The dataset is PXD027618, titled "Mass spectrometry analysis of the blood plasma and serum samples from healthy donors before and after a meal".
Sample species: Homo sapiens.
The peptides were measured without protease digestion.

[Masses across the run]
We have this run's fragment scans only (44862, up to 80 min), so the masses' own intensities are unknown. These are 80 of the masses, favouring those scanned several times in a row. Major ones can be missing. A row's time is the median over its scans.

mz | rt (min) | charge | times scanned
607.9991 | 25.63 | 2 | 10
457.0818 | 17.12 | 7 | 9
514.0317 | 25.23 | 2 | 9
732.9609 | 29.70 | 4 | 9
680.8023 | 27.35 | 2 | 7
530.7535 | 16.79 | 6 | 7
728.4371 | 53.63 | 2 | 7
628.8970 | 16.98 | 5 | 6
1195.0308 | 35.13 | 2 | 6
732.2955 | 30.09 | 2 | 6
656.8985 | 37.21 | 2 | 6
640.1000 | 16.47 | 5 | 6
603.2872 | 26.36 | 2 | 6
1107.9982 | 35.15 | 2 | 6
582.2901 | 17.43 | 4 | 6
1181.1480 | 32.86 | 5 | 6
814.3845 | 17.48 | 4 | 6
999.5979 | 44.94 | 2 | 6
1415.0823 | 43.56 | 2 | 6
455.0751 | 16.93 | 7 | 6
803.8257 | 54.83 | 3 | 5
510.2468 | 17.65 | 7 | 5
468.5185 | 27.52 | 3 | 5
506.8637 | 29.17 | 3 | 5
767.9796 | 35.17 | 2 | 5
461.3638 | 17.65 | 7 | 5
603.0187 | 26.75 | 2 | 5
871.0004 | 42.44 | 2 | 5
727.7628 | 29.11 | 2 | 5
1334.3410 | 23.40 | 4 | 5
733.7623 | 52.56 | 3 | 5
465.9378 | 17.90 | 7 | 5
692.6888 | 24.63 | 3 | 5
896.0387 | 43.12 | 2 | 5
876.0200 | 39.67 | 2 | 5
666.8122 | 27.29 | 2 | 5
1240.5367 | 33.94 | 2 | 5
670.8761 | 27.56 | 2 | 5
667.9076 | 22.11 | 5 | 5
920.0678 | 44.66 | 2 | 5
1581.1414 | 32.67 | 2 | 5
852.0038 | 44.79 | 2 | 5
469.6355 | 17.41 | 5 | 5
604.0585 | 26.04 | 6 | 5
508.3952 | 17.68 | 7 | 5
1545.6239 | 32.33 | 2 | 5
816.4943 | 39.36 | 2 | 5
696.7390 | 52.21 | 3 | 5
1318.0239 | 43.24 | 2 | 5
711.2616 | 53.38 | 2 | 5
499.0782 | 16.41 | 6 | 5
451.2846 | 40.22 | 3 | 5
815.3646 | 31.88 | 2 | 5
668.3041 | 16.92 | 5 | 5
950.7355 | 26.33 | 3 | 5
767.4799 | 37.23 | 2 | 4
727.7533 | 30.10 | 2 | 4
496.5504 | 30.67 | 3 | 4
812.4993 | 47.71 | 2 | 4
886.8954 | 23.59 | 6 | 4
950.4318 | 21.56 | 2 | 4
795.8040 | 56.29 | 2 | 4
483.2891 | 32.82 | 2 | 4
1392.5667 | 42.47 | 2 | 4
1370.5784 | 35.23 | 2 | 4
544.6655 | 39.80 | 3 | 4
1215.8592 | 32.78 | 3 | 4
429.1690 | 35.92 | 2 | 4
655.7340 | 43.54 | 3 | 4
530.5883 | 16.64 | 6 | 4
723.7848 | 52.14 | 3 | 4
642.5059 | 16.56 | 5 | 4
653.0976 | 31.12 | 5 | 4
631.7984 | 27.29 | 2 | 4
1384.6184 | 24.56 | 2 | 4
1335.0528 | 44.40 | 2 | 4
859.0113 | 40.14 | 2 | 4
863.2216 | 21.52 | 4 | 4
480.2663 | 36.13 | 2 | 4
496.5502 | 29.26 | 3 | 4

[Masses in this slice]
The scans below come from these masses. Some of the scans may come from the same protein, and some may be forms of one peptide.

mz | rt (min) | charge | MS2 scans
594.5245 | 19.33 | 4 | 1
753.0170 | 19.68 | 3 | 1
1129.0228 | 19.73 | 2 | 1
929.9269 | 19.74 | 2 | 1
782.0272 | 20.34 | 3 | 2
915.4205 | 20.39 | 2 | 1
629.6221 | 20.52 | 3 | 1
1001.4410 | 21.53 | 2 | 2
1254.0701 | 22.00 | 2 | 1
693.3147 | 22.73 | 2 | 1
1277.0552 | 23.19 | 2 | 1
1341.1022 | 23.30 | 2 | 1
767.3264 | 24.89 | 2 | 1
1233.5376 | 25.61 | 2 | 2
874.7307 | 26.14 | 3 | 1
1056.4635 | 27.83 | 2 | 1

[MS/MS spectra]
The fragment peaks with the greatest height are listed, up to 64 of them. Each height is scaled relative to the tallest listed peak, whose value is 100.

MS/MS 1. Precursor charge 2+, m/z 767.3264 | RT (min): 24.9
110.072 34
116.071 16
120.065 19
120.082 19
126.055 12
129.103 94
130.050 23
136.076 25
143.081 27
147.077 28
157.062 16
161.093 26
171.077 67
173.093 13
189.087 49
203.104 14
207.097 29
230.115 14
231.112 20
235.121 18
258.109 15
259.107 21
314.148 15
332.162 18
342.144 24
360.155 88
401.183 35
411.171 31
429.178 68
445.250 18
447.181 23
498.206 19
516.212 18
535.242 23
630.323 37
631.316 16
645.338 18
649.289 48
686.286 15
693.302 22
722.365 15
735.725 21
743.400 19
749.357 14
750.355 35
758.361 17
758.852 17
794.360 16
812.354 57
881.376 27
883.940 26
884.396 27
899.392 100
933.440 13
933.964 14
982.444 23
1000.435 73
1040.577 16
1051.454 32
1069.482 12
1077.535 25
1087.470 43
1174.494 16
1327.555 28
Fragment ions:
* 899.392 = y8
* 360.155 = b3
* 1000.435 = y9
* 429.178 = b4-H2O
* 812.354 = y7
* 189.087 = y2-H2O
* 649.289 = y6
* 1087.470 = y10
* 207.097 = y2
* 1327.555 = b12
* 881.376 = y8-H2O
* 136.076 = imm Y
* 342.144 = b3-H2O
* 447.181 = b4
* 535.242 = y5
* 259.107 = b2
* 231.112 = a2
* 120.065 = y1
* 120.082 = imm F
* 332.162 = a3
* 516.212 = b5-H2O
* 1174.494 = y11
Likeliest peptide: [Gln->pyro-Glu]-QFTSSTSYNRGDST
Confidence in the match: 99%

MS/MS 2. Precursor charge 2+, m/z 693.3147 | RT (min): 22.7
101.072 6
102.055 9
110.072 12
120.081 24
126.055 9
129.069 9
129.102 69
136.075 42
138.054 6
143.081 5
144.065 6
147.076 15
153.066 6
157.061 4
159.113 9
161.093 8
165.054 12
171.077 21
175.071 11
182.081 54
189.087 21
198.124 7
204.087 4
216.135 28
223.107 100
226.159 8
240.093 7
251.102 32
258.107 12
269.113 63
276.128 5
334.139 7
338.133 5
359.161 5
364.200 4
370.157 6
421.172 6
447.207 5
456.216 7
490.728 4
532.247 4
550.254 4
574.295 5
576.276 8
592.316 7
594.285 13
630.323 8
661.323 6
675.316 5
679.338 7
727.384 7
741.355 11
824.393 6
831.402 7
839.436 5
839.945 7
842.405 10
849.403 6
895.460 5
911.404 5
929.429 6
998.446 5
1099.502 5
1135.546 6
Fragment ions:
* 223.107 = a2
* 269.113 = y2
* 182.081 = y1
* 136.075 = imm Y
* 251.102 = b2
* 216.135 = internal SK
* 120.081 = imm F
* 189.087 = internal TS
* 171.077 = internal TS-H2O
* 147.076 = internal SS-CO
* 594.285 = b5
* 175.071 = internal SS
* 741.355 = b6
* 842.405 = b7
* 161.093 = internal TS-CO
* 576.276 = b5-H2O
* 198.124 = internal SK-H2O
* 456.216 = b8-H2O^2+
* 824.393 = b7-H2O
* 929.429 = b8
* 1135.546 = y10
* 101.072 = imm Q
* 370.157 = y3
* 1099.502 = b10-H2O
* 338.133 = b3
* 998.446 = b9-H2O
* 550.254 = b10-H2O^2+
* 157.061 = internal SS-H2O
Likeliest peptide: SYSKQFTSSTSY
Confidence in the match: 99%

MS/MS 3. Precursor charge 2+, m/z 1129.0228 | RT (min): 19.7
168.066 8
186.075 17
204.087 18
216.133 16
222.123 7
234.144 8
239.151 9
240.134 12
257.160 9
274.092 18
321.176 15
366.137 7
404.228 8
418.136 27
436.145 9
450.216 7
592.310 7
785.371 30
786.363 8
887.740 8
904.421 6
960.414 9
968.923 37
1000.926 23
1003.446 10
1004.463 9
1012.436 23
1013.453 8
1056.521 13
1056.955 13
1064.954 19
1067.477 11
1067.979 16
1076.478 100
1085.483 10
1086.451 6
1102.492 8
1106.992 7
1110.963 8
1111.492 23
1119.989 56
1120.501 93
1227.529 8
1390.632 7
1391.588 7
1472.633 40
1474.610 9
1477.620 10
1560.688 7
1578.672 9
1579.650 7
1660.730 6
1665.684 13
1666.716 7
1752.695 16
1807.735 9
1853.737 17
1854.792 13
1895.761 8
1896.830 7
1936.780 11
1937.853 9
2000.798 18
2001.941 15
Fragment ions:
* 1076.478 = b19^2+
* 1120.501 = p-NH3^2+
* 1119.989 = p-H2O^2+
* 968.923 = b17^2+
* 785.371 = y7
* 1000.926 = y18^2+
* 1012.436 = b18^2+
* 1064.954 = y19^2+
* 216.133 = y2-H2O
* 1067.979 = b19-NH3^2+
* 321.176 = y3
* 240.134 = b2-NH3
* 1067.477 = b19-H2O^2+
* 1003.446 = b18-H2O^2+
* 1477.620 = y13
* 960.414 = b17-NH3^2+
* 239.151 = b2-H2O
* 1578.672 = y14
* 257.160 = b2
* 234.144 = y2
* 1013.453 = b9-NH3
* 404.228 = b3
* 1560.688 = y14-H2O
* 592.310 = b5
* 450.216 = y4
* 1390.632 = y12
* 904.421 = b16^2+
* 1660.730 = b15
Likeliest peptide: KQFTSSTSYNRGDSTFESKS
Confidence in the match: 99%

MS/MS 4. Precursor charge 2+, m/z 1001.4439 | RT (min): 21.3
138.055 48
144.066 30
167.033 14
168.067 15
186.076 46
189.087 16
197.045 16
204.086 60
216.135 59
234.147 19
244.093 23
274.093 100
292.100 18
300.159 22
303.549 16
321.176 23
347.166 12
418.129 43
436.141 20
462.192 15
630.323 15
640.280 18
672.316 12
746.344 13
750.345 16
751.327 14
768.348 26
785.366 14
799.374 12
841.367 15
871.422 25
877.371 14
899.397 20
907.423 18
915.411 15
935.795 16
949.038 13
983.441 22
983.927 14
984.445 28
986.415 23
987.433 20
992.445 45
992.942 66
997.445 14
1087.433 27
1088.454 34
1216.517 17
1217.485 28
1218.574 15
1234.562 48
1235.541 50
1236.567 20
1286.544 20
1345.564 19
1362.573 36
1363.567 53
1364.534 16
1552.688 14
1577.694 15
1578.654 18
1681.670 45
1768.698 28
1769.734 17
Fragment ions:
* 992.942 = p-NH3^2+
* 1363.567 = y12 M+1
* 992.445 = p-H2O^2+
* 1362.573 = y12
* 1217.485 = y11-NH3
* 768.348 = b7
* 986.415 = y9
* 244.093 = b3-H2O
* 899.397 = y8
* 1345.564 = y12-NH3
* 640.280 = b6
* 1216.517 = y11-H2O
* 750.345 = b7-H2O
* 1577.694 = y14
* 915.411 = b8
* 751.327 = b7-NH3
* 347.166 = y3
Likeliest peptide: SSSYSKQFTSSTSYNRGD
Confidence in the match: 90%

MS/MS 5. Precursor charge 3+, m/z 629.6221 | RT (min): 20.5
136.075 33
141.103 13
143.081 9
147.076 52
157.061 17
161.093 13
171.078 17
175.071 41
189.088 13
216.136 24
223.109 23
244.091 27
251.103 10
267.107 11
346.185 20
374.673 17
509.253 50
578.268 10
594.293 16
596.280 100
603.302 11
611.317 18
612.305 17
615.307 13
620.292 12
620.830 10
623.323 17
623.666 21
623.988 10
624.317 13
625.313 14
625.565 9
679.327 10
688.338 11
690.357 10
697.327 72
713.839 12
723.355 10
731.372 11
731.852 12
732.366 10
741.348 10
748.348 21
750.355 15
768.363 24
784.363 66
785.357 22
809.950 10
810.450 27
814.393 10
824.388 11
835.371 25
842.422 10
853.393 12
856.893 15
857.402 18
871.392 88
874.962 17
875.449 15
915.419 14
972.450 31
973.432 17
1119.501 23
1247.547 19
Relative to scan 4, this peptide measures about 115.03 Da lighter. Shared peaks include scan 4's b7 and b8. Moved by the same mass: that scan's y8 to 784.363 (y7 here), y9 to 871.392 (y8 here), y12 to 1247.547 (y11 here).
Fragment ions:
* 596.280 = y5
* 871.392 = y8
* 697.327 = y6
* 784.363 = y7
* 147.076 = a2
* 509.253 = y4
* 175.071 = b2
* 136.075 = imm Y
* 972.450 = y9
* 244.091 = b3-H2O
* 768.363 = b7
* 216.136 = internal SK
* 1119.501 = y10
* 223.109 = internal SY-CO
* 346.185 = y3
* 1247.547 = y11
* 857.402 = y15^2+ M+1
* 157.061 = b2-H2O
* 171.078 = internal TS-H2O
* 750.355 = b7-H2O
* 856.893 = y15^2+
* 915.419 = b8
* 161.093 = internal TS-CO
* 189.088 = internal TS
* 731.852 = y13^2+
* 853.393 = y8-H2O
* 688.338 = y12^2+
* 251.103 = internal SY
* 578.268 = y5-H2O
* 679.327 = y6-H2O
Likeliest peptide: SSSYSKQFTSSTSYNRG
Confidence in the match: 99%

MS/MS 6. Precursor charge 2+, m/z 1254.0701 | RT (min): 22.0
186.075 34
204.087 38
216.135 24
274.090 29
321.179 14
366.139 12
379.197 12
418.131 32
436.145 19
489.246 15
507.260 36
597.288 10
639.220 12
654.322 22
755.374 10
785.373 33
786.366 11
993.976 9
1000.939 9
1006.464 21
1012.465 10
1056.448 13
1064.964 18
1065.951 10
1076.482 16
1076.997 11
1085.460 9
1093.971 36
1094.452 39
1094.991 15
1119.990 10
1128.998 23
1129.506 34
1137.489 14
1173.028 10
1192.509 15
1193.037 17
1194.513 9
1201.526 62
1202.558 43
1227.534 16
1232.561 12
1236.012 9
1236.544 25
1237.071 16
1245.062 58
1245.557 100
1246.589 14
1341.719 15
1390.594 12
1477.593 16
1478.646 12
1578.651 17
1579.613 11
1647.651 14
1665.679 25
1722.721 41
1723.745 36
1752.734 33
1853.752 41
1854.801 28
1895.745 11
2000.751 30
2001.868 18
Against scan 3, the neutral mass is about 250.09 Da heavier. Recurring here: scan 3's y3, y7, y18^2+ and y19^2+. Moved by the same mass, divided by the ion's charge: that scan's b2 to 507.260 (b4 here), b3 to 654.322 (b5 here), b17^2+ to 1093.971 (b19^2+ here), b18^2+ to 1137.489 (b20^2+ here), b19^2+ to 1201.526 (b21^2+ here).
Fragment ions:
* 1245.557 = p-NH3^2+
* 1201.526 = b21^2+
* 1245.062 = p-H2O^2+
* 507.260 = b4
* 1093.971 = b19^2+
* 1129.506 = b20-NH3^2+ M+1
* 1752.734 = y16
* 785.373 = y7
* 216.135 = y2-H2O
* 1128.998 = b20-NH3^2+
* 654.322 = b5
* 1064.964 = y19^2+
* 1193.037 = b21-NH3^2+
* 489.246 = b4-H2O
* 321.179 = y3
* 1137.489 = b20^2+
* 1056.448 = y19-NH3^2+
* 379.197 = b3
* 755.374 = b6
* 1012.465 = b9-H2O
* 597.288 = y5
* 1085.460 = b19-NH3^2+
* 1000.939 = y18^2+
Likeliest peptide: YSKQFTSSTSYNRGDSTFESKS
Confidence in the match: 90%

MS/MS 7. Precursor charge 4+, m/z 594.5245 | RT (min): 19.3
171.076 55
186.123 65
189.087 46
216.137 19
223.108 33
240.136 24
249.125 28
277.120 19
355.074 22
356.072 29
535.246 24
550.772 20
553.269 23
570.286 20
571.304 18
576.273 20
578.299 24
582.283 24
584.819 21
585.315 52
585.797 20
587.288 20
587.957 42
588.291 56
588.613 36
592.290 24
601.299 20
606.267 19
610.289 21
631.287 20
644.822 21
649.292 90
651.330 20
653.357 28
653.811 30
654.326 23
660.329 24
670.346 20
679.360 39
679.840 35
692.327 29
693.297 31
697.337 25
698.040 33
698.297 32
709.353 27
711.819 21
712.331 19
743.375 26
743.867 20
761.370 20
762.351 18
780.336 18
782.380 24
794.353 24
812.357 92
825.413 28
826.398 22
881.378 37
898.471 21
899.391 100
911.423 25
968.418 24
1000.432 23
Compared with scan 1, the neutral mass is about 841.43 Da heavier. Recurring here: that scan's y5, y6, y7, y8 and y9.
Fragment ions:
* 899.391 = y8
* 812.357 = y7
* 649.292 = y6
* 186.123 = b2
* 189.087 = y2-H2O
* 881.378 = y8-H2O
* 825.413 = b8
* 782.380 = b15^2+
* 592.290 = b11-H2O^2+
* 535.246 = y5
* 794.353 = y7-H2O
* 1000.432 = y9
* 711.819 = y13^2+
* 610.289 = b6
* 644.822 = b12^2+
* 550.772 = b10^2+
* 631.287 = y6-H2O
* 576.273 = b16^3+
* 601.299 = b11^2+
Likeliest peptide: GKSSSYSKQFTSSTSYNRGDST
Confidence in the match: 99%

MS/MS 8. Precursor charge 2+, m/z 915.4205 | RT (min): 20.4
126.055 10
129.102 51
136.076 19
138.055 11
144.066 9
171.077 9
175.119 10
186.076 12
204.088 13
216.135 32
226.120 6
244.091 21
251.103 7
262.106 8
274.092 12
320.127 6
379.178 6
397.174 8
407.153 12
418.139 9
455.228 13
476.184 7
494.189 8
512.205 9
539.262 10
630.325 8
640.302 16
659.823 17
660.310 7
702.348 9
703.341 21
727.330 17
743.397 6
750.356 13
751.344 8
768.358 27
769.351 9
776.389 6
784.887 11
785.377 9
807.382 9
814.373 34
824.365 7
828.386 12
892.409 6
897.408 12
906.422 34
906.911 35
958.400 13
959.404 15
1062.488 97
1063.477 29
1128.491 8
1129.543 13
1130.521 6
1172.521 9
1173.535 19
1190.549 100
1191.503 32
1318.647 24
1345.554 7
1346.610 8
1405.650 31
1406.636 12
Against scan 5, the neutral mass is about 57.02 Da lighter. The peaks in common include that scan's b7. Moved by the same mass, divided by the ion's charge: that scan's y5 to 539.262 (y4 here), y7 to 727.330 (y6 here), y8 to 814.373 (y7 here), y10 to 1062.488 (y9 here), y12^2+ to 659.823 (y11^2+ here).
Fragment ions:
* 1190.549 = b11
* 1062.488 = y9
* 906.911 = p-NH3^2+
* 814.373 = y7
* 906.422 = p-H2O^2+
* 216.135 = internal SK
* 1405.650 = y12
* 768.358 = b7
* 1318.647 = y11
* 703.341 = y12^2+
* 244.091 = b3-H2O
* 1173.535 = y10-NH3
* 136.076 = imm Y
* 727.330 = y6
* 659.823 = y11^2+
* 640.302 = b6
* 750.356 = b7-H2O
* 897.408 = b8-H2O
* 828.386 = y14^2+
* 407.153 = b4-H2O
* 175.119 = y1
* 539.262 = y4
* 1172.521 = b11-H2O
* 512.205 = b5
* 262.106 = b3
* 494.189 = b5-H2O
* 251.103 = internal SY
Likeliest peptide: SSSYSKQFTSSTSYNR
Confidence in the match: 99%

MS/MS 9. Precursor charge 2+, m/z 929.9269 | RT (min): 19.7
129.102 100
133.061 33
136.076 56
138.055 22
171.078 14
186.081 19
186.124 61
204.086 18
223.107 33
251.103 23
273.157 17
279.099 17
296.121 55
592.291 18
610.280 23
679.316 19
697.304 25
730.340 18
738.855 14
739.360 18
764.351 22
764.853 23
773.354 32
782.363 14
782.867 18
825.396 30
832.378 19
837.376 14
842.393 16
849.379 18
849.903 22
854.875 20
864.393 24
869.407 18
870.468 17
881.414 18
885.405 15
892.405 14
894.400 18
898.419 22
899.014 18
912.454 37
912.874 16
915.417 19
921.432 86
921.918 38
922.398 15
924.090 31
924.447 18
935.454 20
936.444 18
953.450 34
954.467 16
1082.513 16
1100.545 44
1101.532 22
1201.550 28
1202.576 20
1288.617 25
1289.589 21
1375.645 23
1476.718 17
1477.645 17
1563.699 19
Compared with scan 7, the neutral mass is about 516.23 Da lighter. Recurring here: scan 7's b2, b6, b8 and b15^2+. Moved by the same mass: that scan's y6 to 133.061 (y1 here), y7 to 296.121 (y2 here).
Fragment ions:
* 186.124 = b2
* 136.076 = imm Y
* 296.121 = y2
* 1100.545 = b10
* 953.450 = b9
* 223.107 = internal SY-CO
* 133.061 = y1
* 773.354 = b15-H2O^2+
* 825.396 = b8
* 697.304 = b7
* 1288.617 = b12
* 610.280 = b6
* 1375.645 = b13
* 251.103 = internal SY
* 935.454 = b9-H2O
* 679.316 = b7-H2O
* 1563.699 = b15
* 730.340 = b14-NH3^2+
* 592.291 = b11-H2O^2+
* 782.867 = b15^2+ M+1
* 739.360 = b14^2+ M+1
* 936.444 = b9-NH3
* 279.099 = y2-NH3
* 1476.718 = b14
* 273.157 = b3
* 1082.513 = b10-H2O
* 892.405 = y16-H2O^2+
* 738.855 = b14^2+
* 837.376 = y15^2+
* 782.363 = b15^2+
Likeliest peptide: GKSSSYSKQFTSSTSYN
Confidence in the match: 99%

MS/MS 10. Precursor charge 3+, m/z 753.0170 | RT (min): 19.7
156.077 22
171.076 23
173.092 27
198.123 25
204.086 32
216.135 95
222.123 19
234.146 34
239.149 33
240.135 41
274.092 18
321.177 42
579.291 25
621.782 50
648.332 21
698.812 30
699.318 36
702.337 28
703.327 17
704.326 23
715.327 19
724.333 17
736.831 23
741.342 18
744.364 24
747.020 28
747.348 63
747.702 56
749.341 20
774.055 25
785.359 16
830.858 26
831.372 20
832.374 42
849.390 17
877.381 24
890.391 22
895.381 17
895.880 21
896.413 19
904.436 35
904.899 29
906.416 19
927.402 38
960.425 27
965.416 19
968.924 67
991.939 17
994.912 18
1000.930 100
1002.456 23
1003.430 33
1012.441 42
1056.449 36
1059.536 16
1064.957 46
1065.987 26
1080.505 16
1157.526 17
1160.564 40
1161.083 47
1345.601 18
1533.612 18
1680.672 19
The same neutral mass as scan 3, at another charge and at about the same time. The peaks in common include that scan's b17^2+, b18^2+, y2, y3, y7, y18^2+ and y19^2+.
Fragment ions:
* 1000.930 = y18^2+
* 216.135 = y2-H2O
* 968.924 = b17^2+
* 1064.957 = y19^2+
* 321.177 = y3
* 1012.441 = b18^2+
* 240.135 = b2-NH3
* 927.402 = y17^2+
* 1056.449 = y19-NH3^2+
* 234.146 = y2
* 239.149 = b2-H2O
* 1003.430 = b18-H2O^2+
* 960.425 = b17-NH3^2+
* 830.858 = b15^2+
* 736.831 = b13^2+
* 895.880 = b16-NH3^2+
* 991.939 = y18-H2O^2+
* 849.390 = b8-H2O
* 785.359 = y7
Likeliest peptide: KQFTSSTSYNRGDSTFESKS
Confidence in the match: 90%

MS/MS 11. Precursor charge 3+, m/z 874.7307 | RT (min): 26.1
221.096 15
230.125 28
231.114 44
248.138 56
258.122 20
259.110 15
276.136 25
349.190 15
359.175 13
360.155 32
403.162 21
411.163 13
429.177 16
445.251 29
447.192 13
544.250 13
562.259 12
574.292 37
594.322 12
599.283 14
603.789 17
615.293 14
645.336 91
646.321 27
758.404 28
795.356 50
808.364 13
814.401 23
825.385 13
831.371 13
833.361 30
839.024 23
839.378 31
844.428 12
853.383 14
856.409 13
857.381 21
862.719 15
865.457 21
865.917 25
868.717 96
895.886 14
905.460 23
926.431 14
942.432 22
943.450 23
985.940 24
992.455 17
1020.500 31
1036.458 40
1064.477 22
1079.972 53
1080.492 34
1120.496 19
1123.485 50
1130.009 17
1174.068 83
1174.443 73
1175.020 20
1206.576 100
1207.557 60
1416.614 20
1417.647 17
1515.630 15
Fragment ions:
* 868.717 = p-H2O^3+
* 248.138 = a2
* 1079.972 = y19^2+
* 1123.485 = y20^2+
* 795.356 = y14-NH3^2+
* 1036.458 = y18^2+
* 360.155 = b3-NH3
* 276.136 = b2
* 985.940 = y17^2+
* 814.401 = y7
* 943.450 = y8
* 942.432 = y16^2+
* 258.122 = b2-H2O
* 349.190 = y3
* 259.110 = b2-NH3
* 221.096 = y2
* 1515.630 = b14-NH3
* 599.283 = y5
* 926.431 = y8-NH3
* 615.293 = b11^2+
* 895.886 = b16-H2O^2+
* 359.175 = b3-H2O
* 447.192 = b4-NH3
* 831.371 = b15-H2O^2+
Likeliest peptide: QFTSSTSYNRGDSTFESKSYKMA
Confidence in the match: 99%

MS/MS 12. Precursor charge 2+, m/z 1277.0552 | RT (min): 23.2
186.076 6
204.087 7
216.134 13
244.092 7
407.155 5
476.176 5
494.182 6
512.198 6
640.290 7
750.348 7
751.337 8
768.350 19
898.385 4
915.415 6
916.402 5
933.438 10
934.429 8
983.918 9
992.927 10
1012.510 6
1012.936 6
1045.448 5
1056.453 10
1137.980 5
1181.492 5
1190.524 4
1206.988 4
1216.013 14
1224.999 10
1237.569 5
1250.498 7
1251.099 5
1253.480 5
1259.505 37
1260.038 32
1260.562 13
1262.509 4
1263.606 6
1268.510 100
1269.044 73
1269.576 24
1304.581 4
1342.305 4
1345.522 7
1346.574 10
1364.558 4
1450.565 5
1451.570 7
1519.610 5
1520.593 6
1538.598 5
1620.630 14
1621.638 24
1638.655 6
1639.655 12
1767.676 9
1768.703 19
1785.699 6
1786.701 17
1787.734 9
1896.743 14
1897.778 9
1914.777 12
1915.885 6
Compared with scan 4, the neutral mass is about 551.22 Da heavier. The peaks in common include scan 4's b6, b7 and b8. Shifted by that mass: scan 4's y3 to 898.385 (y8 here).
Fragment ions:
* 1621.638 = y15-NH3
* 768.350 = b7
* 1768.703 = y16-NH3
* 1216.013 = b22-NH3^2+
* 1056.453 = y19-NH3^2+
* 983.918 = b18-NH3^2+
* 640.290 = b6
* 244.092 = b3-H2O
* 1520.593 = y14-NH3
* 512.198 = b5
* 915.415 = b8
* 494.182 = b5-H2O
* 1012.936 = y18-NH3^2+
* 407.155 = b4-H2O
* 1519.610 = y14-H2O
* 1137.980 = y20-NH3^2+
* 1181.492 = y21-NH3^2+
* 898.385 = y8
* 1262.509 = y11
* 1190.524 = b11
Likeliest peptide: SSSYSKQFTSSTSYNRGDSTFES
Confidence in the match: 90%

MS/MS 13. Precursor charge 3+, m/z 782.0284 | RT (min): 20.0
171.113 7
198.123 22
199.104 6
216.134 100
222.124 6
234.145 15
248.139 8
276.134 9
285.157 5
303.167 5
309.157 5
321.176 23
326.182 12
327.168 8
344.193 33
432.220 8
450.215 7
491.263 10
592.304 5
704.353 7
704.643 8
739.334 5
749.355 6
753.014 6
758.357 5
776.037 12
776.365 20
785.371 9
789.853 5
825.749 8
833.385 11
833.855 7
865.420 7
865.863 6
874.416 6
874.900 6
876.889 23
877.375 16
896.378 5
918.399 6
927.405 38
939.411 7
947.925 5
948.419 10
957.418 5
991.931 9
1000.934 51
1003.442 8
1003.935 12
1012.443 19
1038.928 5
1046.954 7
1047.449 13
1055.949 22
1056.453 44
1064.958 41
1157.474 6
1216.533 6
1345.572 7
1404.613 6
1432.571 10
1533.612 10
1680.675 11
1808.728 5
Against scan 3, the neutral mass is about 87.03 Da heavier. The peaks in common include scan 3's y2, y3, y4, y7, y18^2+ and y19^2+. Moved by the same mass, divided by the ion's charge: scan 3's b2 to 344.193 (b3 here), b3 to 491.263 (b4 here), b16^2+ to 947.925 (b17^2+ here), b17^2+ to 1012.443 (b18^2+ here), b18^2+ to 1055.949 (b19^2+ here).
Fragment ions:
* 216.134 = b2
* 1000.934 = y18^2+
* 1056.453 = y19-NH3^2+
* 1064.958 = y19^2+
* 927.405 = y17^2+
* 344.193 = b3
* 876.889 = y16^2+
* 321.176 = y3
* 1055.949 = b19^2+
* 198.123 = b2-H2O
* 776.365 = p-NH3^3+
* 1012.443 = b18^2+
* 234.145 = y2
* 1047.449 = b19-NH3^2+
* 326.182 = b3-H2O
* 776.037 = p-H2O^3+
* 1003.935 = b18-NH3^2+
* 833.385 = y15^2+
* 948.419 = b17^2+ M+1
* 491.263 = b4
* 991.931 = y18-H2O^2+
* 785.371 = y7
* 276.134 = internal QF
* 1003.442 = b18-H2O^2+
* 327.168 = b3-NH3
* 248.139 = internal QF-CO
* 939.411 = y9-H2O
* 450.215 = y4
* 1046.954 = b19-H2O^2+
* 753.014 = y20^3+
* 918.399 = y17-H2O^2+
* 199.104 = b2-NH3
* 749.355 = b7-NH3
* 303.167 = y3-H2O
* 789.853 = y14^2+
* 947.925 = b17^2+
* 957.418 = y9
* 739.334 = y13^2+
* 592.304 = b5
Likeliest peptide: SKQFTSSTSYNRGDSTFESKS
Confidence in the match: 99%

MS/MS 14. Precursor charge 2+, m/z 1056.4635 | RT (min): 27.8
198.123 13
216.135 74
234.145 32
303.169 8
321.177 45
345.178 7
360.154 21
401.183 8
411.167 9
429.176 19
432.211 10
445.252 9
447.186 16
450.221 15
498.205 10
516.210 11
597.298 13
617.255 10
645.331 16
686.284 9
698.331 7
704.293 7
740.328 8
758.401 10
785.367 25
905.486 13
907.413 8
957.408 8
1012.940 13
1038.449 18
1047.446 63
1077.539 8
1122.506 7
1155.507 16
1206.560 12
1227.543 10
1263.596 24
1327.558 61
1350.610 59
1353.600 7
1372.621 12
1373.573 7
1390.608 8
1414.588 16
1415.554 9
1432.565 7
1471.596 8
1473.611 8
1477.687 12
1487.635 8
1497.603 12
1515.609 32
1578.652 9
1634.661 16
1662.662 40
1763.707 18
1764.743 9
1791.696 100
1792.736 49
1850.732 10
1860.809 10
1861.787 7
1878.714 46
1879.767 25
Relative to scan 1, this peptide measures about 578.27 Da heavier. Shared peaks include that scan's b3, b4 and b12. Moved by the same mass: scan 1's y1 to 698.331 (y6 here), y2 to 785.367 (y7 here), y6 to 1227.543 (y11 here), y7 to 1390.608 (y12 here).
Fragment ions:
* 216.135 = y2-H2O
* 1047.446 = p-H2O^2+
* 1327.558 = b12
* 321.177 = y3
* 234.145 = y2
* 1515.609 = b14
* 785.367 = y7
* 360.154 = b3
* 429.176 = b4-H2O
* 1155.507 = b10
* 1414.588 = b13
* 447.186 = b4
* 450.221 = y4
* 597.298 = y5
* 1497.603 = b14-H2O
* 1372.621 = y12-H2O
* 516.210 = b5-H2O
* 432.211 = y4-H2O
* 617.255 = b6-H2O
* 1227.543 = y11
* 1487.635 = a14
* 1390.608 = y12
* 957.408 = y9
* 303.169 = y3-H2O
* 704.293 = b7-H2O
* 345.178 = internal ESK
* 1861.787 = b17-NH3
* 1373.573 = y12-NH3
* 698.331 = y6
Likeliest peptide: [Gln->pyro-Glu]-QFTSSTSYNRGDSTFESKS
Confidence in the match: 99%

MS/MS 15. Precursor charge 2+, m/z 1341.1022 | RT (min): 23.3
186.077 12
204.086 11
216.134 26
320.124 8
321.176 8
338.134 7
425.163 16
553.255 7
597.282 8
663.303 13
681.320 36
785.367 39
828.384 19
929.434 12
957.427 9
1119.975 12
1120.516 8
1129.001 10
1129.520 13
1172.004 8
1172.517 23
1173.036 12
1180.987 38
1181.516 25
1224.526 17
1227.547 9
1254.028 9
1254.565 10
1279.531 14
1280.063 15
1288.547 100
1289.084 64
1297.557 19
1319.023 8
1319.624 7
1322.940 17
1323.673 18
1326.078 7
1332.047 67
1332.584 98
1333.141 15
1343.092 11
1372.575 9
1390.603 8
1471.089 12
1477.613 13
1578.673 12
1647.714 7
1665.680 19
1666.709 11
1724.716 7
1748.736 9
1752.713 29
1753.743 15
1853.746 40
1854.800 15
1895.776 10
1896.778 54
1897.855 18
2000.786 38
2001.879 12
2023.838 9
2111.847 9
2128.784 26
Compared with scan 6, the neutral mass is about 174.06 Da heavier. Recurring here: that scan's y3, y5 and y7. Moved by the same mass, divided by the ion's charge: scan 6's b3 to 553.255 (b5 here), b4 to 681.320 (b6 here), b5 to 828.384 (b7 here), b6 to 929.434 (b8 here), b19^2+ to 1180.987 (b21^2+ here).
Fragment ions:
* 1288.547 = b23^2+
* 1332.584 = p-NH3^2+
* 1289.084 = y23-NH3^2+
* 785.367 = y7
* 1180.987 = b21^2+
* 681.320 = b6
* 216.134 = y2-H2O
* 1172.517 = y21^2+
* 828.384 = b7
* 1297.557 = y23^2+
* 1224.526 = b22^2+
* 425.163 = b4
* 1280.063 = b23-NH3^2+
* 663.303 = b6-H2O
* 1578.673 = y14
* 929.434 = b8
* 1129.001 = y20^2+
* 1227.547 = y11
* 957.427 = y9
* 1390.603 = y12
* 597.282 = y5
* 1172.004 = b21-H2O^2+
* 1120.516 = y20-NH3^2+
* 320.124 = b3-H2O
* 321.176 = y3
* 553.255 = b5
* 1647.714 = y15-H2O
* 338.134 = b3
Likeliest peptide: SSYSKQFTSSTSYNRGDSTFESKS
Confidence in the match: 99%

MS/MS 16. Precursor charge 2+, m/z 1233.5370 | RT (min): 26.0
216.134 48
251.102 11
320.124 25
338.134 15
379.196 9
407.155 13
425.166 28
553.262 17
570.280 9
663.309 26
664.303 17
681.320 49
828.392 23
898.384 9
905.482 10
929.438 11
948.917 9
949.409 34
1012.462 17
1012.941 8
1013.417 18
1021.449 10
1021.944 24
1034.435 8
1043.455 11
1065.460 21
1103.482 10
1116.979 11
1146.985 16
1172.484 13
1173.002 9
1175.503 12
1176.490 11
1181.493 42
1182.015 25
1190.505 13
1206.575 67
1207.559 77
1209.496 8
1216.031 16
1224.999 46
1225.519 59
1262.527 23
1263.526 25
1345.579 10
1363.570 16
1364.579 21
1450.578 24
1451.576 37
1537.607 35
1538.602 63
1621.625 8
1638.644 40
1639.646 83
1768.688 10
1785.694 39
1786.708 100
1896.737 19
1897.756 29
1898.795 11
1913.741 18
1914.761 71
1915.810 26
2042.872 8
Compared with scan 12, this peptide measures about 87.04 Da lighter. The peaks in common include that scan's y8 and y11. Moved by the same mass: scan 12's b5 to 425.166 (b4 here), b6 to 553.262 (b5 here), b7 to 681.320 (b6 here), b8 to 828.392 (b7 here), b11 to 1103.482 (b10 here).
Fragment ions:
* 681.320 = b6
* 1181.493 = y21-NH3^2+
* 425.166 = b4
* 663.309 = b6-H2O
* 320.124 = b3-H2O
* 1263.526 = y11 M+1
* 1021.944 = y18^2+ M+1
* 828.392 = b7
* 1262.527 = y11
* 1364.579 = y12 M+1
* 1012.462 = y18-H2O^2+
* 664.303 = b6-NH3
* 553.262 = b5
* 1363.570 = y12
* 338.134 = b3
* 1172.484 = b21-NH3^2+
* 407.155 = b4-H2O
* 1175.503 = y10
* 929.438 = b8
* 1103.482 = b10
* 1345.579 = y12-H2O
* 1021.449 = y18^2+
* 898.384 = y8
* 379.196 = internal YSK
* 948.917 = b17^2+
* 1034.435 = b19-NH3^2+
* 1012.941 = y18-NH3^2+
Likeliest peptide: SSYSKQFTSSTSYNRGDSTFES
Confidence in the match: 99%

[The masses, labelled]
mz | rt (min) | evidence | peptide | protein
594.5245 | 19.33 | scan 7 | GKSSSYSKQFTSSTSYNRGDST | FGA
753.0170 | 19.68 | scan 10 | KQFTSSTSYNRGDSTFESKS | FGA
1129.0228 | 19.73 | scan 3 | KQFTSSTSYNRGDSTFESKS | FGA
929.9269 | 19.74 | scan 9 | GKSSSYSKQFTSSTSYN | FGA
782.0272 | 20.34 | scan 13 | SKQFTSSTSYNRGDSTFESKS | FGA
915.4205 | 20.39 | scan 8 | SSSYSKQFTSSTSYNR | FGA
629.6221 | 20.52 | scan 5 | SSSYSKQFTSSTSYNRG | FGA
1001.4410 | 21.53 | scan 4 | SSSYSKQFTSSTSYNRGD | FGA
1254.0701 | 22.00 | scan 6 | YSKQFTSSTSYNRGDSTFESKS | FGA
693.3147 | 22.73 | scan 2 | SYSKQFTSSTSY | FGA
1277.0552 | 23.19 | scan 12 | SSSYSKQFTSSTSYNRGDSTFES | FGA
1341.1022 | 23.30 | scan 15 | SSYSKQFTSSTSYNRGDSTFESKS | FGA
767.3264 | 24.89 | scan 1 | [Gln->pyro-Glu]-QFTSSTSYNRGDST | FGA
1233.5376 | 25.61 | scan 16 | SSYSKQFTSSTSYNRGDSTFES | FGA
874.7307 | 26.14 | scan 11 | QFTSSTSYNRGDSTFESKSYKMA | FGA
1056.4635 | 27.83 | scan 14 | [Gln->pyro-Glu]-QFTSSTSYNRGDSTFESKS | FGA

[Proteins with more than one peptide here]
- Scans 1, 2, 3, 4, 5, 6, 7, 8, 9, 10, 11, 12, 13, 14, 15 and 16: 15 peptides of Fibrinogen alpha chain (FGA, P02671). These scans cover residues 574-604 of its 866 residues.